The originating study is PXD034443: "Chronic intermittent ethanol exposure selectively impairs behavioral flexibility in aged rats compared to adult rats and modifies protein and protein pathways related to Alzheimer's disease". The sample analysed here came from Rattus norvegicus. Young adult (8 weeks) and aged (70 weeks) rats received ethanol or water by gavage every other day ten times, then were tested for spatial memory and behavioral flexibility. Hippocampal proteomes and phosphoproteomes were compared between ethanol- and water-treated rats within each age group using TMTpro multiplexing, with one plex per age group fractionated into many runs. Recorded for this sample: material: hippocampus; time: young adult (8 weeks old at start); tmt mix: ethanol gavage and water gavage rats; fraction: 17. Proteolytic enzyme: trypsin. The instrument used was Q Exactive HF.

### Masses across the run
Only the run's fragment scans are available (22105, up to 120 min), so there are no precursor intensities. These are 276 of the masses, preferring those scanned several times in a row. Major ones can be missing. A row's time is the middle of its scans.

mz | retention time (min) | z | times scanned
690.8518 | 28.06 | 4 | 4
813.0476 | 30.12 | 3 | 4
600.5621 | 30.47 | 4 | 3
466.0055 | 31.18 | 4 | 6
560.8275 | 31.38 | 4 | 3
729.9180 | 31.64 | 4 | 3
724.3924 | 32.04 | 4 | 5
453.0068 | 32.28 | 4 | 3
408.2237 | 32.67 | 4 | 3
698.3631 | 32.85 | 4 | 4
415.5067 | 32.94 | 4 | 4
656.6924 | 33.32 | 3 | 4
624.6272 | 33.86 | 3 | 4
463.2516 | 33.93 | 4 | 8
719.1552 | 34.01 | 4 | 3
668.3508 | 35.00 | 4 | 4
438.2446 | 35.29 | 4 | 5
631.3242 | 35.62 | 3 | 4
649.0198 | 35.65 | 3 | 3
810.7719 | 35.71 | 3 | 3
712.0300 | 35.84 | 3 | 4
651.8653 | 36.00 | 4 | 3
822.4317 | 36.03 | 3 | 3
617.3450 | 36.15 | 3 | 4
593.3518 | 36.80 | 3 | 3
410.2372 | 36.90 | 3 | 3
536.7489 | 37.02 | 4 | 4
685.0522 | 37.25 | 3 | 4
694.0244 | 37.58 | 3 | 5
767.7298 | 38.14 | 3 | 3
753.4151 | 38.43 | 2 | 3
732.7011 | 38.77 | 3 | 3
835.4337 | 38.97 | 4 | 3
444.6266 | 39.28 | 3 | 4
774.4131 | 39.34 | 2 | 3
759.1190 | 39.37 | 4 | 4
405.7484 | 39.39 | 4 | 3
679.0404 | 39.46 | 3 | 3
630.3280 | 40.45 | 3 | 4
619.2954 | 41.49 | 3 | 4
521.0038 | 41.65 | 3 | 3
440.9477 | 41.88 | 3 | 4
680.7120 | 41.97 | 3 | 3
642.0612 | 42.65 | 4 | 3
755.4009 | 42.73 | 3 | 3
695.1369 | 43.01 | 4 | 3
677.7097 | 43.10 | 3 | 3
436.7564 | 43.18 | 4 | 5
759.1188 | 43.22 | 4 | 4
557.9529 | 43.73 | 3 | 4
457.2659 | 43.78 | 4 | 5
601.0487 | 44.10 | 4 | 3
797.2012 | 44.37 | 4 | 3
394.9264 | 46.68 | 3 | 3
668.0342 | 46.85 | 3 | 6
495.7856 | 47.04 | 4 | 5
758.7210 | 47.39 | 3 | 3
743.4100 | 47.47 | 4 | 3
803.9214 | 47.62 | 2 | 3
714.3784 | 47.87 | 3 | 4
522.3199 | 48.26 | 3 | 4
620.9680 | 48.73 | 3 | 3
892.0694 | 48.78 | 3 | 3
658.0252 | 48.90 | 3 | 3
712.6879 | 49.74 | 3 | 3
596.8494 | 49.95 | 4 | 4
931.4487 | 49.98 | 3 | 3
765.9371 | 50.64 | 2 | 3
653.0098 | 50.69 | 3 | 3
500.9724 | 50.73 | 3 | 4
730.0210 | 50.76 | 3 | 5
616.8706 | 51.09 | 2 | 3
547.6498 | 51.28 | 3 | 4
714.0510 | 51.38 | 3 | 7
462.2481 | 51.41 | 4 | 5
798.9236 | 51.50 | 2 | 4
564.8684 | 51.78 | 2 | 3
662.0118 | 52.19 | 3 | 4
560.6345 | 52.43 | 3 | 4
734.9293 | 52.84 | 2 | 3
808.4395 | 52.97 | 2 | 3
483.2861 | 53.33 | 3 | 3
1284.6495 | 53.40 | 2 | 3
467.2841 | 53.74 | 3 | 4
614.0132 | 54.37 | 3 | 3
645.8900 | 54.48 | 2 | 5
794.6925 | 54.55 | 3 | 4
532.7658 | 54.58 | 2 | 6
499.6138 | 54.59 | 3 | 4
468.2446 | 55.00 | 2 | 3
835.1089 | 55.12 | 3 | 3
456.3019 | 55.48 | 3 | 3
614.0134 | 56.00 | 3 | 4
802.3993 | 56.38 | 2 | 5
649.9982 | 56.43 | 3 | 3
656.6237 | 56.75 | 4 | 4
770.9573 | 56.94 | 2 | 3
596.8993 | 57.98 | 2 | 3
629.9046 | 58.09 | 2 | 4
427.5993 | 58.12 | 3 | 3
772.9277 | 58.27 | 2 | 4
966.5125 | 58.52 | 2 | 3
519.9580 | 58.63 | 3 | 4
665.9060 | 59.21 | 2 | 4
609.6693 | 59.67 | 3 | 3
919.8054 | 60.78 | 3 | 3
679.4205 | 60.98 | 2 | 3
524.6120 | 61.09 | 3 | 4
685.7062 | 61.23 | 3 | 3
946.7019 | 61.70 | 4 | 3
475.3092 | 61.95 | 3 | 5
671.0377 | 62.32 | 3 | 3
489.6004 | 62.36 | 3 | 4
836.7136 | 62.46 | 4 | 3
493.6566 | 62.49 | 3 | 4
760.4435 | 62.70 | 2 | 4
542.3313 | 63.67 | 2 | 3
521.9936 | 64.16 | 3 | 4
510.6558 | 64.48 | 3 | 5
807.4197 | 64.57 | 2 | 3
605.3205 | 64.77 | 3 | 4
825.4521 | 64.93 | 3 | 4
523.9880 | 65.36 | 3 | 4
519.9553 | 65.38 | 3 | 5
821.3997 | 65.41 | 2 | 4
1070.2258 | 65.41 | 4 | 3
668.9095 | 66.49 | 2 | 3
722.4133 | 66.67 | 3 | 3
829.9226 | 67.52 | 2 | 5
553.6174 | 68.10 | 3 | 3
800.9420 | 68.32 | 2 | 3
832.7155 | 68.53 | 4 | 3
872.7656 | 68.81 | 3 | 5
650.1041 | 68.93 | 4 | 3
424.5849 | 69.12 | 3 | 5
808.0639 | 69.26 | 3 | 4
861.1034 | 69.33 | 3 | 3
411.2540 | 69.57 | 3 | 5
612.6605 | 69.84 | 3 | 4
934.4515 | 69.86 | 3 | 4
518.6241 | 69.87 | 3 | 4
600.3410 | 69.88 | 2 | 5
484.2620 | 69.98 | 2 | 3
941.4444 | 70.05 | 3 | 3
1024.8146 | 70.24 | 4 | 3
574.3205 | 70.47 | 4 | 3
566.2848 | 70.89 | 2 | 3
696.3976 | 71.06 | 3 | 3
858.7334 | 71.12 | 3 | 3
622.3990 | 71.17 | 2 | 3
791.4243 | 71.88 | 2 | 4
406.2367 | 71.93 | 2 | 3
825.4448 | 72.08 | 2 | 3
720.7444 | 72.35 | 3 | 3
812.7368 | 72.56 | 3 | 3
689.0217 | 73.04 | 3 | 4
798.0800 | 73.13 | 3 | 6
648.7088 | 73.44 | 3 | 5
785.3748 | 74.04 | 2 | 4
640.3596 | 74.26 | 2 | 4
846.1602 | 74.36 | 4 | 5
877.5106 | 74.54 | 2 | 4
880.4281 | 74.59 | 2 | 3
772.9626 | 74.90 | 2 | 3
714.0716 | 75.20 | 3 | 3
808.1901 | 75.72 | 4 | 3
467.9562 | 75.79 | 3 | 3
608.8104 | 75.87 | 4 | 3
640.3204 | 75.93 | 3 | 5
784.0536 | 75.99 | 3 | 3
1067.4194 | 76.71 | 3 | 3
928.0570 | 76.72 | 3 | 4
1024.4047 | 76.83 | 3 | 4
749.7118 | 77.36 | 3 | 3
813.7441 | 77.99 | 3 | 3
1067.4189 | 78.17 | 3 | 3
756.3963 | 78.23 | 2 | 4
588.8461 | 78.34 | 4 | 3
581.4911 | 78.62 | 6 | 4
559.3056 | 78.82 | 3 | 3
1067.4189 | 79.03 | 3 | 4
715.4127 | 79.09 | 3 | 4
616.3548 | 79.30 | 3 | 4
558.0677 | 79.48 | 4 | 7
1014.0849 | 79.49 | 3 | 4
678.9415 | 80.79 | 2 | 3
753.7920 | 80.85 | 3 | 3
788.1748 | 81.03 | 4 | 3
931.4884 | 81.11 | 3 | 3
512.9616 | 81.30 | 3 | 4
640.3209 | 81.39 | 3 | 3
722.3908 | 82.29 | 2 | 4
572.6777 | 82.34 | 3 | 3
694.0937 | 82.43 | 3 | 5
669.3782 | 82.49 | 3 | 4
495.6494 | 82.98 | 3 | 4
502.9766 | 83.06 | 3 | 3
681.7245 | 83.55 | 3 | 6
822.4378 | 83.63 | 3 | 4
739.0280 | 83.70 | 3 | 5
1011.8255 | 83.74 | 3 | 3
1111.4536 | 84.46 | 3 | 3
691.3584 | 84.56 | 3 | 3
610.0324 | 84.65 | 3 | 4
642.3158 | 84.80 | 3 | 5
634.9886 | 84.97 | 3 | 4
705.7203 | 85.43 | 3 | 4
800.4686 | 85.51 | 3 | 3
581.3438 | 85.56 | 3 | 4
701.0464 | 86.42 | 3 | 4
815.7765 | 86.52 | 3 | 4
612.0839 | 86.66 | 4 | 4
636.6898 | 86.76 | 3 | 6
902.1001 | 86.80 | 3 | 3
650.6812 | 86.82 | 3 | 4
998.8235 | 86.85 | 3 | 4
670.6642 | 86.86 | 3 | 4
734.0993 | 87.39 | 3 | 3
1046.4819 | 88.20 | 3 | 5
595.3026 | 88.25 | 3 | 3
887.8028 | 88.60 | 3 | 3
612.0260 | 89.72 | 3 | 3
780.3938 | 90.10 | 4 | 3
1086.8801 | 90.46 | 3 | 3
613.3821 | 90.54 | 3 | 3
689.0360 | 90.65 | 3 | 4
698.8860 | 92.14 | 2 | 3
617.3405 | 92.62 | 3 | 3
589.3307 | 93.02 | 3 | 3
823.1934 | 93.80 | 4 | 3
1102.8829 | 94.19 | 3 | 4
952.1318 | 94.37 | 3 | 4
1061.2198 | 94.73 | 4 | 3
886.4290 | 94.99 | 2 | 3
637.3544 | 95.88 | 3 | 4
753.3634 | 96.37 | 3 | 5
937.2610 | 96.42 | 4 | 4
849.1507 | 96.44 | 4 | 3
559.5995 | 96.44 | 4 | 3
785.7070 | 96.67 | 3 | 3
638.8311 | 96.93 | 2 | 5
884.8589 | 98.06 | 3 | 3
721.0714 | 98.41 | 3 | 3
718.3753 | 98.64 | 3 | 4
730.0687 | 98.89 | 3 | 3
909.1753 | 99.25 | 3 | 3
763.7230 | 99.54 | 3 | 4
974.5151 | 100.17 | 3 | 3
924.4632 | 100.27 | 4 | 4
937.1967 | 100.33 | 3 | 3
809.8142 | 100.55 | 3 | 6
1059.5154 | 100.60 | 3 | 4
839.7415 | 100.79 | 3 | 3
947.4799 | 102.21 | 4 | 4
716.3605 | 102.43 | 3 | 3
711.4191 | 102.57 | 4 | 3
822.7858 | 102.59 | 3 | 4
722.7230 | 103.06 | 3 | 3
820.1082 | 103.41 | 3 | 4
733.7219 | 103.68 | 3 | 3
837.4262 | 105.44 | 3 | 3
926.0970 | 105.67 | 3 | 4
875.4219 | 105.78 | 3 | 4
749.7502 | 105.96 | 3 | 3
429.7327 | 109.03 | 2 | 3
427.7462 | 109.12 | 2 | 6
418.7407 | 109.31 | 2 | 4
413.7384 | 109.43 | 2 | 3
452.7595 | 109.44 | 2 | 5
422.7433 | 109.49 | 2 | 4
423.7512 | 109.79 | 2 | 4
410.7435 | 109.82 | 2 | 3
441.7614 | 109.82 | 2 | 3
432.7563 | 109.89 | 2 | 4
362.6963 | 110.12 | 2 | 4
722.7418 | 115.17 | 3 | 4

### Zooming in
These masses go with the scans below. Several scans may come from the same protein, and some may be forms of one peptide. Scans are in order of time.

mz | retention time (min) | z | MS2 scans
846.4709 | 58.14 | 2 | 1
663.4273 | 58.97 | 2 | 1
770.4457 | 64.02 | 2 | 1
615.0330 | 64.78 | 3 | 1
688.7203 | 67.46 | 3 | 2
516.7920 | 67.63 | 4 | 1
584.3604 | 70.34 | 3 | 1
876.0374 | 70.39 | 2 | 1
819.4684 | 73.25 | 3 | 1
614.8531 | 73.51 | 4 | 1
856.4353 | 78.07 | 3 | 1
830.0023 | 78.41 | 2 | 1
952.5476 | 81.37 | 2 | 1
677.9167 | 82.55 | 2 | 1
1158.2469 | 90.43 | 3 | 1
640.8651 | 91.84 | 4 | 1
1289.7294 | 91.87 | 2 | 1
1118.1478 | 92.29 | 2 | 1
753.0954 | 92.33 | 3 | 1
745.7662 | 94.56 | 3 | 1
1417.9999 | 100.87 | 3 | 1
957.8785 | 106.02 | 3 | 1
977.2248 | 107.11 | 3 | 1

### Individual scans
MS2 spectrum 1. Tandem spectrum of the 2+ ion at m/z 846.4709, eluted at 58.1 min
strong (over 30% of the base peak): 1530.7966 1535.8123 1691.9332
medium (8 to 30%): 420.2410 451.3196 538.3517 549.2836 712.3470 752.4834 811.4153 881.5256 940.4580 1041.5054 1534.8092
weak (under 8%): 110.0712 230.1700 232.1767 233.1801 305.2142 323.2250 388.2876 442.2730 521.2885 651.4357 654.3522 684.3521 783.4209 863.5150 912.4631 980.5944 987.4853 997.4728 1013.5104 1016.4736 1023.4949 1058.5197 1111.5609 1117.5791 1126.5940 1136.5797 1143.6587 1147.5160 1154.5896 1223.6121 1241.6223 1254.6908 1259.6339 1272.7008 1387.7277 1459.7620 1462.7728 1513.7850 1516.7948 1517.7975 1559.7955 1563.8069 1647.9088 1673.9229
Candidates:
* (tmtpro)-DEYVETLSK(tmtpro) (0.99)
From: Vacuolar protein sorting-associated protein 52 homolog (Vps52, O55166)
Peak annotations: y1 +K(tmtpro) = 451.3196 | y2 +S = 538.3517 | y3 +L = 651.4357 | y4 +T = 752.4834 | y5 +E = 881.5256 | y6 +V = 980.5944 | y7 +Y = 1143.6587 | y8 +E = 1272.7008 | b1 +(tmtpro)-D = 420.2410 | b2 +E = 549.2836 | b3 +Y = 712.3470 | b4 +V = 811.4153 | b5 +E = 940.4580 | b6 +T = 1041.5054 | b7 +L = 1154.5896 | b8 +S = 1241.6223 | y5-H2O = 863.5150 | y8-H2O = 1254.6908 | b6-H2O = 1023.4949 | b7-H2O = 1136.5797 | b8-H2O = 1223.6121 | a2 = 521.2885 | a3 = 684.3521 | a4 = 783.4209 | a5 = 912.4631 | a6 = 1013.5104 | a7 = 1126.5940 | precursor = 1691.9332 | cleaved tag = 305.2142

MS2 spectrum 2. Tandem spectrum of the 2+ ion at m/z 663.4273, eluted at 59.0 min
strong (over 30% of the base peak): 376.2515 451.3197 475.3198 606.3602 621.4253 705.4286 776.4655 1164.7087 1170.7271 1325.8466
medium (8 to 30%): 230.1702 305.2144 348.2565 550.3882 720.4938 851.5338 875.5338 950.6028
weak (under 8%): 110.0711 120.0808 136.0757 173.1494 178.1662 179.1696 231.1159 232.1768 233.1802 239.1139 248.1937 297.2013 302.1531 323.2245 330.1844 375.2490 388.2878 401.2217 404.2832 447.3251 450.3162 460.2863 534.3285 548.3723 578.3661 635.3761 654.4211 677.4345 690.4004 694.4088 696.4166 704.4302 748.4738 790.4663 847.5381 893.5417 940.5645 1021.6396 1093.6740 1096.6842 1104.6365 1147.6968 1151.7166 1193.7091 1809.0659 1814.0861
Candidates:
* (tmtpro)-AVMVAVK(tmtpro) (0.99)
From: Isoleucine--tRNA ligase, cytoplasmic (Iars1, F1LS86)
Peak annotations: y1 +K(tmtpro) = 451.3197 | y2 +V = 550.3882 | y3 +A = 621.4253 | y4 +V = 720.4938 | y5 +M = 851.5338 | y6 +V = 950.6028 | b1 +(tmtpro)-A = 376.2515 | b2 +V = 475.3198 | b3 +M = 606.3602 | b4 +V = 705.4286 | b5 +A = 776.4655 | b6 +V = 875.5338 | a1 = 348.2565 | a2 = 447.3251 | a3 = 578.3661 | a4 = 677.4345 | a5 = 748.4738 | a6 = 847.5381 | precursor-H2O++ = 654.4211 | precursor = 1325.8466 | internal-VM = 231.1159 | internal-MVA = 302.1531 | internal-VMV = 330.1844 | internal-VMVA = 401.2217 | cleaved tag = 305.2144

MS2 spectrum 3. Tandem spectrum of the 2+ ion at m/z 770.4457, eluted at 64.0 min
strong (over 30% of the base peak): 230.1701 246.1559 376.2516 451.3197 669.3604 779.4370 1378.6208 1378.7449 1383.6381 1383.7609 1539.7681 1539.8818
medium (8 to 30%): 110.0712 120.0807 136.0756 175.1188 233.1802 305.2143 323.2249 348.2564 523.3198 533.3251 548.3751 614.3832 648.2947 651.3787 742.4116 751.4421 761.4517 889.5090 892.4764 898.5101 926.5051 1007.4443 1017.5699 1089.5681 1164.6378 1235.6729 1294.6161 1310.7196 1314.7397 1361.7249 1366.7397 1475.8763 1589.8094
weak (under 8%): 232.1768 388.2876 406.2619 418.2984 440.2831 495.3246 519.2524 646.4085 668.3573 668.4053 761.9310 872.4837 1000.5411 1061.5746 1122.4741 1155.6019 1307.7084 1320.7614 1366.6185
Candidates:
* (tmtpro)-AFQQFYK(tmtpro) (0.99)
From: C-Jun-amino-terminal kinase-interacting protein 1 (Mapk8ip1, Q9R237)
Peak annotations: y1 +K(tmtpro) = 451.3197 | y2 +Y = 614.3832 | y3 +F = 761.4517 | y4 +Q = 889.5090 | y5 +Q = 1017.5699 | y6 +F = 1164.6378 | b1 +(tmtpro)-A = 376.2516 | b2 +F = 523.3198 | b3 +Q = 651.3787 | b4 +Q = 779.4370 | b5 +F = 926.5051 | b6 +Y = 1089.5681 | y4-NH3 = 872.4837 | y5-NH3 = 1000.5411 | a1 = 348.2564 | a2 = 495.3246 | a4 = 751.4421 | a5 = 898.5101 | a6 = 1061.5746 | precursor-NH3++ = 761.9310 | precursor = 1539.8818 | imm. F = 120.0807 | imm. Y = 136.0756 | cleaved tag = 305.2143
Further peaks fit a co-eluting peptide: (tmtpro)-LDLMDEGTDAR (2+, m/z 770.39): y1 = 175.1188 | y2 = 246.1559 | y5 = 519.2524 | b2 = 533.3251 | b3 = 646.4085 | y6 = 648.2947 | b5 = 892.4764 | y9 = 1007.4443 | y10 = 1122.4741 | b9 = 1294.6161

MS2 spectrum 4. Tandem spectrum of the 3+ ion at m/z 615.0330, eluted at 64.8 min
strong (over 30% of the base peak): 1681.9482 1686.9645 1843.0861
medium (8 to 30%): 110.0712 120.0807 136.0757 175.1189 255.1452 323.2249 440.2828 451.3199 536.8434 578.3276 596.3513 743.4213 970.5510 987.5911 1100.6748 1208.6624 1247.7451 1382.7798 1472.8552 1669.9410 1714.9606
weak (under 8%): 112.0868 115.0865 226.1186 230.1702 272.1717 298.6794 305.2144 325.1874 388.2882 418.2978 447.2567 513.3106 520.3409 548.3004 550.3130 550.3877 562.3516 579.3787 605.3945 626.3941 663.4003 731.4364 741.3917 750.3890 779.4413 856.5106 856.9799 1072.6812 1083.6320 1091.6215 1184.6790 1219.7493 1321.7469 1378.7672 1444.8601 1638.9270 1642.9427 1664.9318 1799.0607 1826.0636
Candidates:
* (tmtpro)-RPTTLNLFPQVPR (0.99)
From: C-Jun-amino-terminal kinase-interacting protein 1 (Mapk8ip1, Q9R237)
Peak annotations: y1 +R = 175.1189 | y2 +P = 272.1717 | y5 +PQV = 596.3513 | y5++ = 298.6794 | y6 +F = 743.4213 | y7 +L = 856.5106 | y8 +N = 970.5510 | y9 +L = 1083.6320 | y10 +T = 1184.6790 | y12 +PT = 1382.7798 | b6 = 987.5911 | b7 +L = 1100.6748 | b8 +F = 1247.7451 | b10 +PQ = 1472.8552 | y2-NH3 = 255.1452 | a7 = 1072.6812 | a8 = 1219.7493 | a10 = 1444.8601 | precursor = 1843.0861 | internal-PQV = 325.1874 | imm. R-NH3 = 112.0868 | imm. F = 120.0807 | cleaved tag = 305.2144

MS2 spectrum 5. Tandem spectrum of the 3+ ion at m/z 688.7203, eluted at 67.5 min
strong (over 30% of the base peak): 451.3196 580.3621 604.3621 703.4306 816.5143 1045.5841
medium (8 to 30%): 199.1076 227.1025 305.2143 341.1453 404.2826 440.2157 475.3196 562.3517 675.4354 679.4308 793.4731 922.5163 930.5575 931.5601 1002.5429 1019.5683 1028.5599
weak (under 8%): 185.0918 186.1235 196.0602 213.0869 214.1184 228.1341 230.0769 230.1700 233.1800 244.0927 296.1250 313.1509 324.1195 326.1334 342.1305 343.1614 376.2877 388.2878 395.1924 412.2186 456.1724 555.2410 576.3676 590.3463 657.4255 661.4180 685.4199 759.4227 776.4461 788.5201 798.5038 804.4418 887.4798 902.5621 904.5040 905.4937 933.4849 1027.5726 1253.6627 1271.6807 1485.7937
Candidates:
* (tmtpro)-VAEVLNDPENVEK(tmtpro) (0.99)
From: Kinesin light chain 1 (Klc1, P37285)
Peak annotations: y1 +K(tmtpro) = 451.3196 | y2 +E = 580.3621 | y3 +V = 679.4308 | y4 +N = 793.4731 | y5 +E = 922.5163 | y6 +P = 1019.5683 | b1 +(tmtpro)-V = 404.2826 | b2 +A = 475.3196 | b3 +E = 604.3621 | b4 +V = 703.4306 | b5 +L = 816.5143 | b6 +N = 930.5575 | b7 +D = 1045.5841 | b9 +PE = 1271.6807 | y2-H2O = 562.3517 | y3-H2O = 661.4180 | y4-NH3 = 776.4461 | y5-H2O = 904.5040 | y5-NH3 = 905.4937 | y6-NH3 = 1002.5429 | b4-H2O = 685.4199 | b5-H2O = 798.5038 | b7-H2O = 1027.5726 | b7-NH3 = 1028.5599 | b9-H2O = 1253.6627 | a1 = 376.2877 | a3 = 576.3676 | a4 = 675.4354 | a5 = 788.5201 | a6 = 902.5621 | internal-DP-CO = 185.0918 | internal-NV-CO = 186.1235 | internal-PE-CO = 199.1076 | internal-DP = 213.0869 | internal-NV = 214.1184 | internal-PE = 227.1025 | internal-LN = 228.1341 | internal-ND = 230.0769 | internal-EN = 244.0927 | internal-DPE-H2O = 324.1195 | internal-PEN = 341.1453 | internal-DPE = 342.1305 | internal-LND = 343.1614 | internal-LNDP = 440.2157 | internal-NDPE = 456.1724 | cleaved tag = 305.2143

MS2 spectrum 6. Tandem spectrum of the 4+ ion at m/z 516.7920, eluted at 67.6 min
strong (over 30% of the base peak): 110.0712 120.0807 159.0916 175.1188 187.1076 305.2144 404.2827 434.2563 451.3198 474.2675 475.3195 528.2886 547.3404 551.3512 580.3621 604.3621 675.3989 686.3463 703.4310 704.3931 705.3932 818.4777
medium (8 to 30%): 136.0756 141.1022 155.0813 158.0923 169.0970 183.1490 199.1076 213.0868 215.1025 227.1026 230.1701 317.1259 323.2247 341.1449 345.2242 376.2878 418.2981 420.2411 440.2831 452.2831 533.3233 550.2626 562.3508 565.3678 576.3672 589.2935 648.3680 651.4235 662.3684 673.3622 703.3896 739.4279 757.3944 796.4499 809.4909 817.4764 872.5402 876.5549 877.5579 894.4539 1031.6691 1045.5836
The same neutral mass as scan 5, at another charge and at about the same time. Shared peaks include that scan's b1, b2, b3, b4, b7, y1 and y2.
Candidates:
* (tmtpro)-VAEVLNDPENVEK(tmtpro) (0.99)
From: Kinesin light chain 1 (Klc1, P37285)
Peak annotations: y1 +K(tmtpro) = 451.3198 | y2 +E = 580.3621 | b1 +(tmtpro)-V = 404.2827 | b2 +A = 475.3195 | b3 +E = 604.3621 | b4 +V = 703.4310 | b7 +LND = 1045.5836 | y2-H2O = 562.3508 | a1 = 376.2878 | a3 = 576.3672 | internal-PEN = 341.1449 | cleaved tag = 305.2144

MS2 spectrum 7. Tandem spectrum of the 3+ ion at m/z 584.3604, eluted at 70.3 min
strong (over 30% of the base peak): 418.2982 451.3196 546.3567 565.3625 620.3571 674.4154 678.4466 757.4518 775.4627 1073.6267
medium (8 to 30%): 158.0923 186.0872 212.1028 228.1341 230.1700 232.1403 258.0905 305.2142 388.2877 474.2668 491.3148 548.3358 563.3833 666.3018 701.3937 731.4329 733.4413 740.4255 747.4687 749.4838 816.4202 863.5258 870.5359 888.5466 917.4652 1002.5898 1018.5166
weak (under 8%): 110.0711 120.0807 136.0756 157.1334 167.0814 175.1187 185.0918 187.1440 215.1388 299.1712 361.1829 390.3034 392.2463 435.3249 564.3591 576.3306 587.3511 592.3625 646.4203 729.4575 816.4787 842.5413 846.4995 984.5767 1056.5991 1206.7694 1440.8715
Candidates:
* (tmtpro)-LQQTLNALNK(tmtpro) (0.99)
From: IQ motif containing GTPase activating protein 2 (Iqgap2, A0A8I6AM38)
Peak annotations: y1 +K(tmtpro) = 451.3196 | y2 +N = 565.3625 | y3 +L = 678.4466 | y4 +A = 749.4838 | y5 +N = 863.5258 | b1 +(tmtpro)-L = 418.2982 | b2 +Q = 546.3567 | b3 +Q = 674.4154 | b4 +T = 775.4627 | b5 +L = 888.5466 | b6 +N = 1002.5898 | b7 +A = 1073.6267 | y2-NH3 = 548.3358 | y5-NH3 = 846.4995 | b4-H2O = 757.4518 | b5-H2O = 870.5359 | b6-H2O = 984.5767 | b7-NH3 = 1056.5991 | a1 = 390.3034 | a3 = 646.4203 | a4 = 747.4687 | internal-NA-CO = 158.0923 | internal-NA = 186.0872 | internal-TL-CO = 187.1440 | internal-TL = 215.1388 | internal-LN = 228.1341 | internal-LNA = 299.1712 | cleaved tag = 305.2142

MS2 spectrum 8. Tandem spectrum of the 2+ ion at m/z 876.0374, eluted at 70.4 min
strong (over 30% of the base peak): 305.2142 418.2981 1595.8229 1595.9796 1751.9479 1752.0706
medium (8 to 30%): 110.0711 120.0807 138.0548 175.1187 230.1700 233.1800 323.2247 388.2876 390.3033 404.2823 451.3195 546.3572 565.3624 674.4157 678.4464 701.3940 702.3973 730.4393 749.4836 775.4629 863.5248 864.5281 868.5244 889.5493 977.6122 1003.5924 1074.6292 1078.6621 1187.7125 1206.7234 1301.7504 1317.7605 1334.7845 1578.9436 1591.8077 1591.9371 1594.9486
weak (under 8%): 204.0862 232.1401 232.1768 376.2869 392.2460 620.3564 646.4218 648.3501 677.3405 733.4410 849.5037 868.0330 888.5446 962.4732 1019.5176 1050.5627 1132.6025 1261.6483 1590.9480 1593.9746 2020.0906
The same neutral mass as scan 7, in a different charge state and at about the same time. Shared peaks include scan 7's b3, b4, b5, y1, y2, y3, y4 and y5.
Candidates:
* (tmtpro)-LQQTLNALNK(tmtpro) (0.99)
From: IQ motif containing GTPase activating protein 2 (Iqgap2, A0A8I6AM38)
Peak annotations: y1 +K(tmtpro) = 451.3195 | y2 +N = 565.3624 | y3 +L = 678.4464 | y4 +A = 749.4836 | y5 +N = 863.5248 | b1 +(tmtpro)-L = 418.2981 | b2 +Q = 546.3572 | b3 +Q = 674.4157 | b4 +T = 775.4629 | b5 +L = 888.5446 | y8-H2O = 1187.7125 | a1 = 390.3033 | a3 = 646.4218 | cleaved tag = 305.2142

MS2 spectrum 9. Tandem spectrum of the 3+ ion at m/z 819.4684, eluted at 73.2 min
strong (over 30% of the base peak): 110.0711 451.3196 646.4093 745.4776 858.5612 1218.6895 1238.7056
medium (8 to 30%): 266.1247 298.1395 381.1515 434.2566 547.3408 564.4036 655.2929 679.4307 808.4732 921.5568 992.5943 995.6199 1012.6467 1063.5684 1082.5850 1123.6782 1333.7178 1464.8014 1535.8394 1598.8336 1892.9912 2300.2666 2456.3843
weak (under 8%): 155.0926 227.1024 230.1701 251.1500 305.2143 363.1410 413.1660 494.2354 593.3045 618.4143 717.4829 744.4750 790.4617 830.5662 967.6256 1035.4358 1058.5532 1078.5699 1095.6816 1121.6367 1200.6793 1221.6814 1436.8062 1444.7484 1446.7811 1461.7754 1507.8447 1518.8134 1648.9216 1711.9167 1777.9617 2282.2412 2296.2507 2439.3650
Candidates:
* (tmtpro)-EIVVIHQDPEALEDIK(tmtpro) (0.99)
From: Isoleucine--tRNA ligase, cytoplasmic (Iars1, F1LS86)
Peak annotations: y1 +K(tmtpro) = 451.3196 | y2 +I = 564.4036 | y3 +D = 679.4307 | y4 +E = 808.4732 | y5 +L = 921.5568 | y6 +A = 992.5943 | y7 +E = 1121.6367 | y8 +P = 1218.6895 | y9 +D = 1333.7178 | y10 +Q = 1461.7754 | y11 +H = 1598.8336 | y12 +I = 1711.9167 | b1 +(tmtpro)-E = 434.2566 | b2 +I = 547.3408 | b3 +V = 646.4093 | b4 +V = 745.4776 | b5 +I = 858.5612 | b6 +H = 995.6199 | b7 +Q = 1123.6782 | b8 +D = 1238.7056 | b10 +PE = 1464.8014 | b11 +A = 1535.8394 | b12 +L = 1648.9216 | b13 +E = 1777.9617 | b14 +D = 1892.9912 | y4-H2O = 790.4617 | y8-H2O = 1200.6793 | y10-NH3 = 1444.7484 | b8-NH3 = 1221.6814 | b10-H2O = 1446.7811 | b11-NH3 = 1518.8134 | a3 = 618.4143 | a4 = 717.4829 | a5 = 830.5662 | a6 = 967.6256 | a7 = 1095.6816 | a10 = 1436.8062 | a11 = 1507.8447 | precursor = 2456.3843 | internal-PE = 227.1024 | internal-IH = 251.1500 | internal-HQ = 266.1247 | internal-PEA = 298.1395 | internal-HQD = 381.1515 | internal-DPEA = 413.1660 | internal-IHQD = 494.2354 | internal-PEALED = 655.2929 | imm. H = 110.0711 | cleaved tag = 305.2143

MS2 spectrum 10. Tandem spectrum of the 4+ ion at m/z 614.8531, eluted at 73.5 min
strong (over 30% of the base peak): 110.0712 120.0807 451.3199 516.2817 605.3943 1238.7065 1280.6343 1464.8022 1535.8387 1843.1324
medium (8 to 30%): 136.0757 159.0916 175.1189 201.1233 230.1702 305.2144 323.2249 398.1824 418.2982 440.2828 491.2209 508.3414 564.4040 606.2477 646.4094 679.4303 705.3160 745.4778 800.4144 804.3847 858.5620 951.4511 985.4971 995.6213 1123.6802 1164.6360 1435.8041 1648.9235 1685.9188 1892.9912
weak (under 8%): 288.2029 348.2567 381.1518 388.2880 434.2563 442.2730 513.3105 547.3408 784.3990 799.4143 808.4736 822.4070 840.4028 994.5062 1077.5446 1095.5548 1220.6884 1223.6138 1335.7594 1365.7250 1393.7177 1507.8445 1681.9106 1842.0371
The same neutral mass as scan 9, in a different charge state and at about the same time. The peaks in common include that scan's b10, b11, b12, b14, y1, y2, y3 and y4.
Candidates:
* (tmtpro)-EIVVIHQDPEALEDIK(tmtpro) (0.99)
From: Isoleucine--tRNA ligase, cytoplasmic (Iars1, F1LS86)
Peak annotations: y1 +K(tmtpro) = 451.3199 | y2 +I = 564.4040 | y3 +D = 679.4303 | y4 +E = 808.4736 | b1 +(tmtpro)-E = 434.2563 | b2 +I = 547.3408 | b3 +V = 646.4094 | b4 +V = 745.4778 | b5 +I = 858.5620 | b6 +H = 995.6213 | b7 +Q = 1123.6802 | b8 +D = 1238.7065 | b9 +P = 1335.7594 | b10 +E = 1464.8022 | b11 +A = 1535.8387 | b12 +L = 1648.9235 | b14 +ED = 1892.9912 | b8-H2O = 1220.6884 | a11 = 1507.8445 | internal-HQD = 381.1518 | imm. H = 110.0712 | cleaved tag = 305.2144

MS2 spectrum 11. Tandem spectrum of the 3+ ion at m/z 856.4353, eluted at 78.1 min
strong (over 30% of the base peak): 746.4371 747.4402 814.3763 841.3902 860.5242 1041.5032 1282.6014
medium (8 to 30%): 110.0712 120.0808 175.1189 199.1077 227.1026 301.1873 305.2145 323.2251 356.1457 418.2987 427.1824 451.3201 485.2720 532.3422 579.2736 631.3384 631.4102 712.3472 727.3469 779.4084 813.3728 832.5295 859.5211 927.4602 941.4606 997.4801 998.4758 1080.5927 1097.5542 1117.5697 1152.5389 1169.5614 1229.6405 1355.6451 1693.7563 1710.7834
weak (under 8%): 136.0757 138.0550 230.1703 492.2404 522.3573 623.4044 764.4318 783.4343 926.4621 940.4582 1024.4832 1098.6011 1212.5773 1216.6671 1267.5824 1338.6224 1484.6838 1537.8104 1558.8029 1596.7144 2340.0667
Candidates:
* (tmtpro)-INVDIPEEANQNLSFSSTER (0.99)
From: Leucine rich repeat containing 40 (Lrrc40, A0A8I6GL58)
Peak annotations: y1 +R = 175.1189 | y4 +STE = 492.2404 | y5 +S = 579.2736 | y7 +SF = 813.3728 | y8 +L = 926.4621 | y11 +NQN = 1282.6014 | b1 +(tmtpro)-I = 418.2987 | b2 +N = 532.3422 | b3 +V = 631.4102 | b4 +D = 746.4371 | b5 +I = 859.5211 | internal-PEE = 356.1457 | internal-PEEA = 427.1824 | imm. F = 120.0808 | cleaved tag = 305.2145

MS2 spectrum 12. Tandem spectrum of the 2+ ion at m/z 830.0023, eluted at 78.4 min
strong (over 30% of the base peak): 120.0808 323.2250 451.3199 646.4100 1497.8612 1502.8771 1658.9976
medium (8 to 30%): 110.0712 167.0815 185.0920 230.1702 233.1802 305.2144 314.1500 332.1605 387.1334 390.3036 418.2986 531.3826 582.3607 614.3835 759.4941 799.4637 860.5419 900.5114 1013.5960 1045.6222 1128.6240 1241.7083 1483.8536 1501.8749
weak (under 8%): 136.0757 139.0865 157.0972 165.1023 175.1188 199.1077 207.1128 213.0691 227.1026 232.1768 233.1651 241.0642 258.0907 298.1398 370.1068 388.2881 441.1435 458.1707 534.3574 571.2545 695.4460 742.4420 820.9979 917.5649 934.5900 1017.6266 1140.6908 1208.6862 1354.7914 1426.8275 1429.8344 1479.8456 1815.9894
Candidates:
* (tmtpro)-LLDITGQYK(tmtpro) (0.99)
From: Monocarboxylate transporter 2 (Slc16a7, Q63344)
Peak annotations: y1 +K(tmtpro) = 451.3199 | y2 +Y = 614.3835 | y3 +Q = 742.4420 | y4 +G = 799.4637 | y5 +T = 900.5114 | y6 +I = 1013.5960 | y7 +D = 1128.6240 | y8 +L = 1241.7083 | b1 +(tmtpro)-L = 418.2986 | b2 +L = 531.3826 | b3 +D = 646.4100 | b4 +I = 759.4941 | b5 +T = 860.5419 | b6 +G = 917.5649 | b7 +Q = 1045.6222 | b8 +Y = 1208.6862 | a1 = 390.3036 | a7 = 1017.6266 | precursor-H2O++ = 820.9979 | precursor = 1658.9976 | imm. Y = 136.0757 | cleaved tag = 305.2144

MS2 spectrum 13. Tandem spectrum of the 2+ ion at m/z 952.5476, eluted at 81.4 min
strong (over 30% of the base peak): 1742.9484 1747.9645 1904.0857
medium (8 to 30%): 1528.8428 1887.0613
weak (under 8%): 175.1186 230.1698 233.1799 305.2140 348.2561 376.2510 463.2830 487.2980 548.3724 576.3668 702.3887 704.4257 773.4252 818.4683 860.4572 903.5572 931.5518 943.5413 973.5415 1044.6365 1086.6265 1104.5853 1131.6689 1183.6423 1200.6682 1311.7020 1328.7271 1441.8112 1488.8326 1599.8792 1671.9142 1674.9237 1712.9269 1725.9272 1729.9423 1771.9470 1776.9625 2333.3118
Candidates:
* (tmtpro)-ASLQNLLSASQAQLR (0.99)
From: Fumarylacetoacetase (Fah, P25093)
Peak annotations: y1 +R = 175.1186 | y4 +AQL = 487.2980 | y6 +SQ = 702.3887 | y7 +A = 773.4252 | y8 +S = 860.4572 | y9 +L = 973.5415 | y10 +L = 1086.6265 | y11 +N = 1200.6682 | y12 +Q = 1328.7271 | y13 +L = 1441.8112 | y14 +S = 1528.8428 | b1 +(tmtpro)-A = 376.2510 | b2 +S = 463.2830 | b3 +L = 576.3668 | b4 +Q = 704.4257 | b5 +N = 818.4683 | b6 +L = 931.5518 | b7 +L = 1044.6365 | b8 +S = 1131.6689 | b12 = 1488.8326 | y11-NH3 = 1183.6423 | y12-NH3 = 1311.7020 | a1 = 348.2561 | a3 = 548.3724 | a6 = 903.5572 | precursor-H2O++ = 943.5413 | precursor = 1904.0857 | cleaved tag = 305.2140

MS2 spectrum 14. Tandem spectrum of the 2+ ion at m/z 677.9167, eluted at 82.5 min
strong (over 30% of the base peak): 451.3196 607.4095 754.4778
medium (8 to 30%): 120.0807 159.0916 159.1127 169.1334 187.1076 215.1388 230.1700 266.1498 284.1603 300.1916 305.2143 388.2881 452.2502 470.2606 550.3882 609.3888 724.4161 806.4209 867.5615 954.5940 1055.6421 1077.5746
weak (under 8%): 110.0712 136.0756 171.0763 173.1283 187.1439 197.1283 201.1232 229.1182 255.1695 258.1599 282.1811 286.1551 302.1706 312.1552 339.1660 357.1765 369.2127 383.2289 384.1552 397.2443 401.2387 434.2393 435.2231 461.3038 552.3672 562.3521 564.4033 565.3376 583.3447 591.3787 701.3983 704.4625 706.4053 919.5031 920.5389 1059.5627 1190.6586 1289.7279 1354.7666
Candidates:
* SVITSIFGVK(tmtpro) (0.99)
From: Isoleucine--tRNA ligase, cytoplasmic (Iars1, F1LS86)
Peak annotations: y1 +K(tmtpro) = 451.3196 | y2 +V = 550.3882 | y3 +G = 607.4095 | y4 +F = 754.4778 | y5 +I = 867.5615 | y6 +S = 954.5940 | y7 +T = 1055.6421 | b2 +SV = 187.1076 | b3 +I = 300.1916 | b4 +T = 401.2387 | b3-H2O = 282.1811 | b4-H2O = 383.2289 | b5-H2O = 470.2606 | b6-H2O = 583.3447 | a2 = 159.1127 | internal-SI-CO = 173.1283 | internal-IT-CO = 187.1439 | internal-IT-H2O = 197.1283 | internal-SI = 201.1232 | internal-IT = 215.1388 | internal-ITS-H2O = 284.1603 | internal-ITS = 302.1706 | imm. F = 120.0807 | cleaved tag = 305.2143

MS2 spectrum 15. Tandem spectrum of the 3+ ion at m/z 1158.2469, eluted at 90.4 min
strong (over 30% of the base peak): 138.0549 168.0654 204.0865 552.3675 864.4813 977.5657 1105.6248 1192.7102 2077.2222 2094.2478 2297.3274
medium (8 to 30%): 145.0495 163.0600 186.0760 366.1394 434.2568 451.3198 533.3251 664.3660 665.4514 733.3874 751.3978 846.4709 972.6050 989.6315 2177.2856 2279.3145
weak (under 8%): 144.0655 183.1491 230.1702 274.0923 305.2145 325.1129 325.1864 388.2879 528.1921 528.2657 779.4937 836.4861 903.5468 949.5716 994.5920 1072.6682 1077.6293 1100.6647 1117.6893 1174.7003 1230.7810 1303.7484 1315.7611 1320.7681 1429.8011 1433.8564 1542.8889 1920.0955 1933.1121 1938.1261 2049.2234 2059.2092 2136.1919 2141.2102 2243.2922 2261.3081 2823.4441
Candidates:
* (tmtpro)-EVMSLLQPLN(HexNAc2Hex6)ITK(tmtpro) (0.90)
From: Carboxypeptidase Q (Cpq, Q6IRK9)
Peak annotations: y1 +K(tmtpro) = 451.3198 | y2 +T = 552.3675 | y3 +I = 665.4514 | y4 +N = 779.4937 | y6 +PL = 989.6315 | y7 +Q = 1117.6893 | y8 +L = 1230.7810 | b1 +(tmtpro)-E = 434.2568 | b2 +V = 533.3251 | b3 +M = 664.3660 | b4 +S = 751.3978 | b5 +L = 864.4813 | b6 +L = 977.5657 | b7 +Q = 1105.6248 | b9 +PL = 1315.7611 | b10 +N = 1429.8011 | b11 +I = 1542.8889 | y6-NH3 = 972.6050 | y7-NH3 = 1100.6647 | b4-H2O = 733.3874 | b5-H2O = 846.4709 | a5 = 836.4861 | a6 = 949.5716 | a7 = 1077.6293 | oxonium HexNAc fragment = 138.0549 | oxonium HexNAc fragment = 144.0655 | oxonium HexNAc-2H2O = 168.0654 | oxonium HexNAc-H2O = 186.0760 | oxonium HexNAc = 204.0865 | oxonium HexHexNAc = 366.1394 | oxonium Hex2HexNAc = 528.1921 | Y0 = 2094.2478 | Y1 = 2297.3274 | internal-PLN = 325.1864 | cleaved tag = 305.2145

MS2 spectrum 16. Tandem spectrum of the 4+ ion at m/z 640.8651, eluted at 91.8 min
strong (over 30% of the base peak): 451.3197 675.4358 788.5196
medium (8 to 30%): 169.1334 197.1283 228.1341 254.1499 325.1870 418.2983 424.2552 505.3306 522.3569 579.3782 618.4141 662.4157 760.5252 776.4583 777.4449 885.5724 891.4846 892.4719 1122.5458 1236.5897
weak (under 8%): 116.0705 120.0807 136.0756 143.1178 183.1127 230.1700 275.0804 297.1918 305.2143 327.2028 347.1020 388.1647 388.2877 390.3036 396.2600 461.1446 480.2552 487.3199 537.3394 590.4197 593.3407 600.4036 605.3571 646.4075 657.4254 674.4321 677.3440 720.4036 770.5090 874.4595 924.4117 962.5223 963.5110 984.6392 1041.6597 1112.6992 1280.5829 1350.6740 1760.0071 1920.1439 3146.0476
Candidates:
* (tmtpro)-ISLGLPVGAVINC(cam)ADNT(-h2o)GAK(tmtpro) (0.90)
From: Large ribosomal subunit protein uL14 (Rpl23, P62832)
Peak annotations: y1 +K(tmtpro) = 451.3197 | y2 +A = 522.3569 | y3 +G = 579.3782 | y4 +T(-h2o) = 662.4157 | y5 +N = 776.4583 | y6 +D = 891.4846 | y7 +A = 962.5223 | y8 +C(cam) = 1122.5458 | y9 +N = 1236.5897 | b1 +(tmtpro)-I = 418.2983 | b2 +S = 505.3306 | b3 +L = 618.4141 | b4 +G = 675.4358 | b5 +L = 788.5196 | b6 +P = 885.5724 | b7 +V = 984.6392 | b8 +G = 1041.6597 | b9 +A = 1112.6992 | y6-NH3 = 874.4595 | y17-NH3++ = 963.5110 | b2-H2O = 487.3199 | b3-H2O = 600.4036 | b4-H2O = 657.4254 | b5-H2O = 770.5090 | a1 = 390.3036 | a3 = 590.4197 | a5 = 760.5252 | internal-PV-CO = 169.1334 | internal-PV = 197.1283 | internal-IN = 228.1341 | internal-PVG = 254.1499 | internal-NC(cam) = 275.0804 | internal-PVGA = 325.1870 | internal-VIN = 327.2028 | internal-C(cam)AD = 347.1020 | internal-INC(cam) = 388.1647 | internal-PVGAV = 424.2552 | internal-NC(cam)AD = 461.1446 | internal-PVGAVI = 537.3394 | cleaved tag = 305.2143

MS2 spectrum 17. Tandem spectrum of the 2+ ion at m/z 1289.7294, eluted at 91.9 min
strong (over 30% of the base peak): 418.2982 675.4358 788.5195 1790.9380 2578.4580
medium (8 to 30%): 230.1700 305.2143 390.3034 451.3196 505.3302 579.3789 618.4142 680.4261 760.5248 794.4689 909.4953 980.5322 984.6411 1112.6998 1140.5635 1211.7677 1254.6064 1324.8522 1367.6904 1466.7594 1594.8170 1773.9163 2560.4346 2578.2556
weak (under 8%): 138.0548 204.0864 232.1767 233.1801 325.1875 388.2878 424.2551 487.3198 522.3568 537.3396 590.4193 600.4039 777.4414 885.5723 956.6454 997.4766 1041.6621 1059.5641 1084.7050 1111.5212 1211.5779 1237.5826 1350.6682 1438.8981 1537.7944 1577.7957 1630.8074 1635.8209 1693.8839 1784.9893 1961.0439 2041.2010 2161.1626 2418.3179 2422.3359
Against scan 16, this peptide measures about 18.01 Da heavier. The peaks in common include scan 16's b5, b6, b7, b8, b9, y1, y2 and y3. Moved by the same mass: scan 16's y4 to 680.4261, y5 to 794.4689, y6 to 909.4953, y7 to 980.5322, y8 to 1140.5635.
Candidates:
* (tmtpro)-ISLGLPVGAVINC(cam)ADNTGAK(tmtpro) (0.99)
From: Large ribosomal subunit protein uL14 (Rpl23, P62832)
Peak annotations: y1 +K(tmtpro) = 451.3196 | y2 +A = 522.3568 | y3 +G = 579.3789 | y4 +T = 680.4261 | y5 +N = 794.4689 | y6 +D = 909.4953 | y7 +A = 980.5322 | y8 +C(cam) = 1140.5635 | y9 +N = 1254.6064 | y10 +I = 1367.6904 | y11 +V = 1466.7594 | y12 +A = 1537.7944 | y13 +G = 1594.8170 | y14 +V = 1693.8839 | y15 +P = 1790.9380 | y17 +GL = 1961.0439 | y19 +SL = 2161.1626 | b1 +(tmtpro)-I = 418.2982 | b2 +S = 505.3302 | b3 +L = 618.4142 | b4 +G = 675.4358 | b5 +L = 788.5195 | b6 +P = 885.5723 | b7 +V = 984.6411 | b8 +G = 1041.6621 | b9 +A = 1112.6998 | b10 +V = 1211.7677 | b11 +I = 1324.8522 | b12 +N = 1438.8981 | b15 +C(cam)AD = 1784.9893 | y5-NH3 = 777.4414 | y9-NH3 = 1237.5826 | y10-NH3 = 1350.6682 | y13-NH3 = 1577.7957 | y15-NH3 = 1773.9163 | b2-H2O = 487.3198 | b3-H2O = 600.4039 | a1 = 390.3034 | a3 = 590.4193 | a5 = 760.5248 | a7 = 956.6454 | a9 = 1084.7050 | precursor = 2578.4580 | internal-PVGA = 325.1875 | internal-PVGAV = 424.2551 | internal-PVGAVI = 537.3396 | cleaved tag = 305.2143

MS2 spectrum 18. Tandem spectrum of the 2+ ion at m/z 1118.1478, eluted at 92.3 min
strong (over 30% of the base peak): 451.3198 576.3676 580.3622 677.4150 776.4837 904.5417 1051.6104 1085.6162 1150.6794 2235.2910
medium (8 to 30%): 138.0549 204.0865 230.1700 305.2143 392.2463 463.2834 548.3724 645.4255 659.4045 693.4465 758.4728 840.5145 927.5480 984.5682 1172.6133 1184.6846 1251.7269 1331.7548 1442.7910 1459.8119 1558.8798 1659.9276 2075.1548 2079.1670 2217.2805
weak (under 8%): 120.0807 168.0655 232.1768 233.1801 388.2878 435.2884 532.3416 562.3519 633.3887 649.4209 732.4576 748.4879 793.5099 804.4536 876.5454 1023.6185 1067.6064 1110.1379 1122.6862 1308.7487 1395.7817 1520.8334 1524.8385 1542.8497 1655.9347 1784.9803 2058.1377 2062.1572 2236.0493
Candidates:
* (tmtpro)-SALTVQFVTGSFIEK(tmtpro) (0.99)
From: Ras-related protein Rap-2b (Rap2b, P61227)
Peak annotations: y1 +K(tmtpro) = 451.3198 | y2 +E = 580.3622 | y3 +I = 693.4465 | y4 +F = 840.5145 | y5 +S = 927.5480 | y6 +G = 984.5682 | y7 +T = 1085.6162 | y8 +V = 1184.6846 | y9 +F = 1331.7548 | y10 +Q = 1459.8119 | y11 +V = 1558.8798 | y12 +T = 1659.9276 | b1 +(tmtpro)-S = 392.2463 | b2 +A = 463.2834 | b3 +L = 576.3676 | b4 +T = 677.4150 | b5 +V = 776.4837 | b6 +Q = 904.5417 | b7 +F = 1051.6104 | b8 +V = 1150.6794 | b9 +T = 1251.7269 | b10 +G = 1308.7487 | b11 +S = 1395.7817 | b12 +F = 1542.8497 | b13 +I = 1655.9347 | b14 +E = 1784.9803 | y2-H2O = 562.3519 | y7-H2O = 1067.6064 | y10-NH3 = 1442.7910 | b4-H2O = 659.4045 | b5-H2O = 758.4728 | b12-H2O = 1524.8385 | a2 = 435.2884 | a3 = 548.3724 | a4 = 649.4209 | a5 = 748.4879 | a6 = 876.5454 | a7 = 1023.6185 | a8 = 1122.6862 | precursor = 2235.2910 | imm. F = 120.0807 | cleaved tag = 305.2143

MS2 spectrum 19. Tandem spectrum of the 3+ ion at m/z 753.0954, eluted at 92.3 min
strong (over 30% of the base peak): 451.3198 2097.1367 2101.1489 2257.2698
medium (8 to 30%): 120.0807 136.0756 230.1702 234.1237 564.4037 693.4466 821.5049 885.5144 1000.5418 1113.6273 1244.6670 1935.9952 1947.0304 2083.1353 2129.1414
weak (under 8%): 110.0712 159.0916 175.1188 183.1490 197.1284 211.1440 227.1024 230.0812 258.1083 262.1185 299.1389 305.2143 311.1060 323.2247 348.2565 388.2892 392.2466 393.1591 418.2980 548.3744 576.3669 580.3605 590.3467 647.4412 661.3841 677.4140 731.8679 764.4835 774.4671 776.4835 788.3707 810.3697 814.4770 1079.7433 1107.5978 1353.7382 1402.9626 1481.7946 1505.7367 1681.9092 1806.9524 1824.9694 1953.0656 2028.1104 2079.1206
Candidates: unidentified

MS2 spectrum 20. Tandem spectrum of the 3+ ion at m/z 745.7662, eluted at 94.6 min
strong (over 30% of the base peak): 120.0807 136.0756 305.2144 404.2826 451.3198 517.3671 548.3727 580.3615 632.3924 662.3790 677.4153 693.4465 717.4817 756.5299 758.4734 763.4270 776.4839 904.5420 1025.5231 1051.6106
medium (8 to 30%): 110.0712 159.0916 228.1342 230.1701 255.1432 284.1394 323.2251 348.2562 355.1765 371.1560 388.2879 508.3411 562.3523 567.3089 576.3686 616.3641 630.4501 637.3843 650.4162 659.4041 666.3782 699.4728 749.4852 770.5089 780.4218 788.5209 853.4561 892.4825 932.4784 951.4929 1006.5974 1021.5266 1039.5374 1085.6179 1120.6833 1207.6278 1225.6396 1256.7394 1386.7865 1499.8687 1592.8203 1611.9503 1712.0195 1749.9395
The same neutral mass as scan 18, in a different charge state, but 2 min later. Shared peaks include that scan's b4, b5, b6, b7, y1, y2, y3 and y7.
Candidates:
* (tmtpro)-SALTVQFVTGSFIEK(tmtpro) (0.99)
From: Ras-related protein Rap-2b (Rap2b, P61227)
Peak annotations: y1 +K(tmtpro) = 451.3198 | y2 +E = 580.3615 | y3 +I = 693.4465 | y7 = 1085.6179 | y9++ +FV = 666.3782 | b3 +(tmtpro)-SAL = 576.3686 | b4 +T = 677.4153 | b5 +V = 776.4839 | b6 +Q = 904.5420 | b7 +F = 1051.6106 | y2-H2O = 562.3523 | b4-H2O = 659.4041 | b5-H2O = 758.4734 | a3 = 548.3727 | imm. F = 120.0807 | cleaved tag = 305.2144

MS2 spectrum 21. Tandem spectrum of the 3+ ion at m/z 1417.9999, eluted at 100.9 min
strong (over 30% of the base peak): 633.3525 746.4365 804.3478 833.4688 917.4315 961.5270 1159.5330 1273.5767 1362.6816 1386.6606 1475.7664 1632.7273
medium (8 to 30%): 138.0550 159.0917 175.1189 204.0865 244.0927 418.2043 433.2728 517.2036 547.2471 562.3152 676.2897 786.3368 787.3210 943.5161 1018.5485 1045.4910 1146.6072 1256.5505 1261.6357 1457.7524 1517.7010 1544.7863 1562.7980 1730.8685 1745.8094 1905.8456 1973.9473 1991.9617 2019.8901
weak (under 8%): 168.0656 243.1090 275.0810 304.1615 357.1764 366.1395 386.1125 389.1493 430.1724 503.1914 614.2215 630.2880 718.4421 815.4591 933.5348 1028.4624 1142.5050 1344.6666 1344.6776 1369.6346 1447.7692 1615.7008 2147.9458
Candidates:
* (tmtpro)-QEALSQGQDTLSWNEIQNC(cam)IDMINNQIQEENER (0.99)
From: IQ motif containing GTPase activating protein 2 (Iqgap2, A0A8I6AM38)
Peak annotations: y1 +R = 175.1189 | y2 +E = 304.1615 | y3 +N = 418.2043 | y4 +E = 547.2471 | y5 +E = 676.2897 | y6 +Q = 804.3478 | y7 +I = 917.4315 | y8 +Q = 1045.4910 | y9 +N = 1159.5330 | y10 +N = 1273.5767 | y11 +I = 1386.6606 | y12 +M = 1517.7010 | y13 +D = 1632.7273 | y14 +I = 1745.8094 | y15 +C(cam) = 1905.8456 | y16 +N = 2019.8901 | y17 +Q = 2147.9458 | b1 +(tmtpro)-Q = 433.2728 | b2 +E = 562.3152 | b3 +A = 633.3525 | b4 +L = 746.4365 | b5 +S = 833.4688 | b6 +Q = 961.5270 | b7 +G = 1018.5485 | b8 +Q = 1146.6072 | b9 +D = 1261.6357 | b10 +T = 1362.6816 | b11 +L = 1475.7664 | b12 +S = 1562.7980 | b15 +WNE = 1991.9617 | y6-H2O = 786.3368 | y6-NH3 = 787.3210 | y8-NH3 = 1028.4624 | y9-NH3 = 1142.5050 | y10-NH3 = 1256.5505 | y11-NH3 = 1369.6346 | y13-NH3 = 1615.7008 | b5-H2O = 815.4591 | b6-H2O = 943.5161 | b10-H2O = 1344.6666 | b11-H2O = 1457.7524 | b12-H2O = 1544.7863 | b13-H2O = 1730.8685 | b15-H2O = 1973.9473 | a4 = 718.4421 | a6 = 933.5348 | a11 = 1447.7692 | internal-QN = 243.1090 | internal-QD = 244.0927 | internal-NC(cam) = 275.0810 | internal-NEI = 357.1764 | internal-C(cam)ID = 389.1493 | internal-WNE = 430.1724 | internal-NC(cam)ID = 503.1914 | internal-SWNE = 517.2036 | imm. W = 159.0917

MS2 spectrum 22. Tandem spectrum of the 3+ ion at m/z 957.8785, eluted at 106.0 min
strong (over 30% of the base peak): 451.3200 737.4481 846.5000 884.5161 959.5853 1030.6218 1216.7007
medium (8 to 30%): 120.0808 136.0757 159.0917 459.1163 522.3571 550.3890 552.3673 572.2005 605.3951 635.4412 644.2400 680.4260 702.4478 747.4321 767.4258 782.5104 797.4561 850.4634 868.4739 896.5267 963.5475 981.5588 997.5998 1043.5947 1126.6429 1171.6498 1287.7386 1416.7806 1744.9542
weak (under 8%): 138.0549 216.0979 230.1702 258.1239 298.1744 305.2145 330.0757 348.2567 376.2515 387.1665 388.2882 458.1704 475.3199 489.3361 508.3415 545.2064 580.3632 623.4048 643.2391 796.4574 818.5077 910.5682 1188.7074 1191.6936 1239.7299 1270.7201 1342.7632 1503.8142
Candidates:
* (tmtpro)-AVYETIPLSPGMGDLLQFIAK(tmtpro) (0.99)
From: Phosphoethanolamine/phosphocholine phosphatase 1 (Phospho1, G3V6P4)
Peak annotations: y1 +K(tmtpro) = 451.3200 | y2 +A = 522.3571 | y3 +I = 635.4412 | y4 +F = 782.5104 | y5 +Q = 910.5682 | y12++ = 797.4561 | b1 +(tmtpro)-A = 376.2515 | b2 +V = 475.3199 | b4 +YE = 767.4258 | b5 +T = 868.4739 | b6 +I = 981.5588 | b8 +PL = 1191.6936 | b5-H2O = 850.4634 | b6-H2O = 963.5475 | a1 = 348.2567 | internal-PLS = 298.1744 | internal-PGMGD = 458.1704 | imm. F = 120.0808 | imm. Y = 136.0757 | cleaved tag = 305.2145
Further peaks fit a co-eluting peptide: (tmtpro)-ALSGNVIAWAESQIEIFGGATK(tmtpro) (3+, m/z 957.54): b2 = 489.3361 | y2 = 552.3673 | y3 = 623.4048 | y4 = 680.4260 | y5 = 737.4481 | b5 = 747.4321 | b6 = 846.5000 | y6 = 884.5161 | b7 = 959.5853 | y7 = 997.5998 | b8 = 1030.6218 | y8 = 1126.6429 | b9 = 1216.7007 | y9 = 1239.7299 | b10 = 1287.7386 | b11 = 1416.7806 | b12 = 1503.8142 | b14 = 1744.9542

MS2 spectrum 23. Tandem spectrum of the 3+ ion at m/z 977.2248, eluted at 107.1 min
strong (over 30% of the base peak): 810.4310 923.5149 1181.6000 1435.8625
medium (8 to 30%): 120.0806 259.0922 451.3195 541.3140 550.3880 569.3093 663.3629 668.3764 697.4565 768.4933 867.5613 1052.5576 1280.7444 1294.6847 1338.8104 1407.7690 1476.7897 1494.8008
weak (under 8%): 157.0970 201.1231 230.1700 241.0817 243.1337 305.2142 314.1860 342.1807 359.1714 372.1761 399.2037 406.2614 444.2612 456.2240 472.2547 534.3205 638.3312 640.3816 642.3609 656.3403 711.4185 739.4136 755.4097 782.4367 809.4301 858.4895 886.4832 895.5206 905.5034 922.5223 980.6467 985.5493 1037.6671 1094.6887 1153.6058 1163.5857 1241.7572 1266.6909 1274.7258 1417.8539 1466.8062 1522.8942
Candidates:
* (tmtpro)-TQEFIEELLSPPFGGLVAFVK(tmtpro) (0.99)
From: Vacuolar protein sorting-associated protein 52 homolog (Vps52, O55166)
Peak annotations: y1 +K(tmtpro) = 451.3195 | y2 +V = 550.3880 | y3 +F = 697.4565 | y4 +A = 768.4933 | y5 +V = 867.5613 | y6 +L = 980.6467 | y7 +G = 1037.6671 | y8 +G = 1094.6887 | y9 +F = 1241.7572 | y10 +P = 1338.8104 | y11 +P = 1435.8625 | y12 +S = 1522.8942 | b1 +(tmtpro)-T = 406.2614 | b2 +Q = 534.3205 | b3 +E = 663.3629 | b4 +F = 810.4310 | b5 +I = 923.5149 | b6 +E = 1052.5576 | b7 +E = 1181.6000 | b8 +L = 1294.6847 | b9 +L = 1407.7690 | b10 +S = 1494.8008 | b5-H2O = 905.5034 | b7-H2O = 1163.5857 | b10-H2O = 1476.7897 | a4 = 782.4367 | a5 = 895.5206 | a7 = 1153.6058 | a8 = 1266.6909 | a10 = 1466.8062 | internal-LS = 201.1231 | internal-EE-H2O = 241.0817 | internal-IE = 243.1337 | internal-EE = 259.0922 | internal-PPF = 342.1807 | internal-PFGG = 359.1714 | internal-IEE = 372.1761 | internal-PPFG = 399.2037 | internal-PPFGG = 456.2240 | internal-PFGGL = 472.2547 | internal-PPFGGL = 569.3093 | imm. F = 120.0806 | cleaved tag = 305.2142

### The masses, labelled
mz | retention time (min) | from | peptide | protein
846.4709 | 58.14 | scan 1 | (tmtpro)-DEYVETLSK(tmtpro) | Vps52
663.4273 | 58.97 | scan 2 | (tmtpro)-AVMVAVK(tmtpro) | Iars1
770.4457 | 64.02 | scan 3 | (tmtpro)-AFQQFYK(tmtpro) | Mapk8ip1
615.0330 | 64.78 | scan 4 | (tmtpro)-RPTTLNLFPQVPR | Mapk8ip1
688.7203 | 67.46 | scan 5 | (tmtpro)-VAEVLNDPENVEK(tmtpro) | Klc1
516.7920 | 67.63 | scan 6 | (tmtpro)-VAEVLNDPENVEK(tmtpro) | Klc1
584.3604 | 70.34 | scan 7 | (tmtpro)-LQQTLNALNK(tmtpro) | Iqgap2
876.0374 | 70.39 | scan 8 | (tmtpro)-LQQTLNALNK(tmtpro) | Iqgap2
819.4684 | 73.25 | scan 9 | (tmtpro)-EIVVIHQDPEALEDIK(tmtpro) | Iars1
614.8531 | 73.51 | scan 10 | (tmtpro)-EIVVIHQDPEALEDIK(tmtpro) | Iars1
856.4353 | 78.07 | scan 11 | (tmtpro)-INVDIPEEANQNLSFSSTER | Lrrc40
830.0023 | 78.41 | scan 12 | (tmtpro)-LLDITGQYK(tmtpro) | Slc16a7
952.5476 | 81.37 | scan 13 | (tmtpro)-ASLQNLLSASQAQLR | Fah
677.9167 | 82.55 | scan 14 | SVITSIFGVK(tmtpro) | Iars1
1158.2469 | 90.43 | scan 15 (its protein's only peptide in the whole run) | (tmtpro)-EVMSLLQPLN(HexNAc2Hex6)ITK(tmtpro) | Cpq (rests on one peptide)
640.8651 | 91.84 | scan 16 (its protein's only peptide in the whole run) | (tmtpro)-ISLGLPVGAVINC(cam)ADNT(-h2o)GAK(tmtpro) | Rpl23 (rests on one peptide)
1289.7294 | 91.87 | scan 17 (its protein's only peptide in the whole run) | (tmtpro)-ISLGLPVGAVINC(cam)ADNTGAK(tmtpro) | Rpl23 (rests on one peptide)
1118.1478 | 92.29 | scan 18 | (tmtpro)-SALTVQFVTGSFIEK(tmtpro) | Rap2b
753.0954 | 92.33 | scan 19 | unassigned | -
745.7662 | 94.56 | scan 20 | (tmtpro)-SALTVQFVTGSFIEK(tmtpro) | Rap2b
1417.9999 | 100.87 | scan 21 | (tmtpro)-QEALSQGQDTLSWNEIQNC(cam)IDMINNQIQEENER | Iqgap2
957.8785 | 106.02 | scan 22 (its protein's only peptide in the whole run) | (tmtpro)-AVYETIPLSPGMGDLLQFIAK(tmtpro) | Phospho1 (rests on one peptide)
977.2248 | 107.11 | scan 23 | (tmtpro)-TQEFIEELLSPPFGGLVAFVK(tmtpro) | Vps52

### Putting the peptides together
- Scans 1 and 23: 2 peptides of Vacuolar protein sorting-associated protein 52 homolog (Vps52, O55166). These scans cover residues 286-294 and 597-617 of its 723 residues.
- Scans 2, 9, 10 and 14: 3 peptides of Isoleucine--tRNA ligase, cytoplasmic (Iars1, F1LS86). These scans cover residues 849-864, 911-917 and 1116-1125 of its 1262 residues.
- Scans 3 and 4: 2 peptides of C-Jun-amino-terminal kinase-interacting protein 1 (Mapk8ip1, Q9R237). These scans cover residues 157-169 and 687-693 of its 708 residues.
- Scans 7, 8 and 21: 2 peptides of IQ motif containing GTPase activating protein 2 (Iqgap2, A0A8I6AM38). These scans cover residues 421-453 and 1421-1430 of its 1575 residues.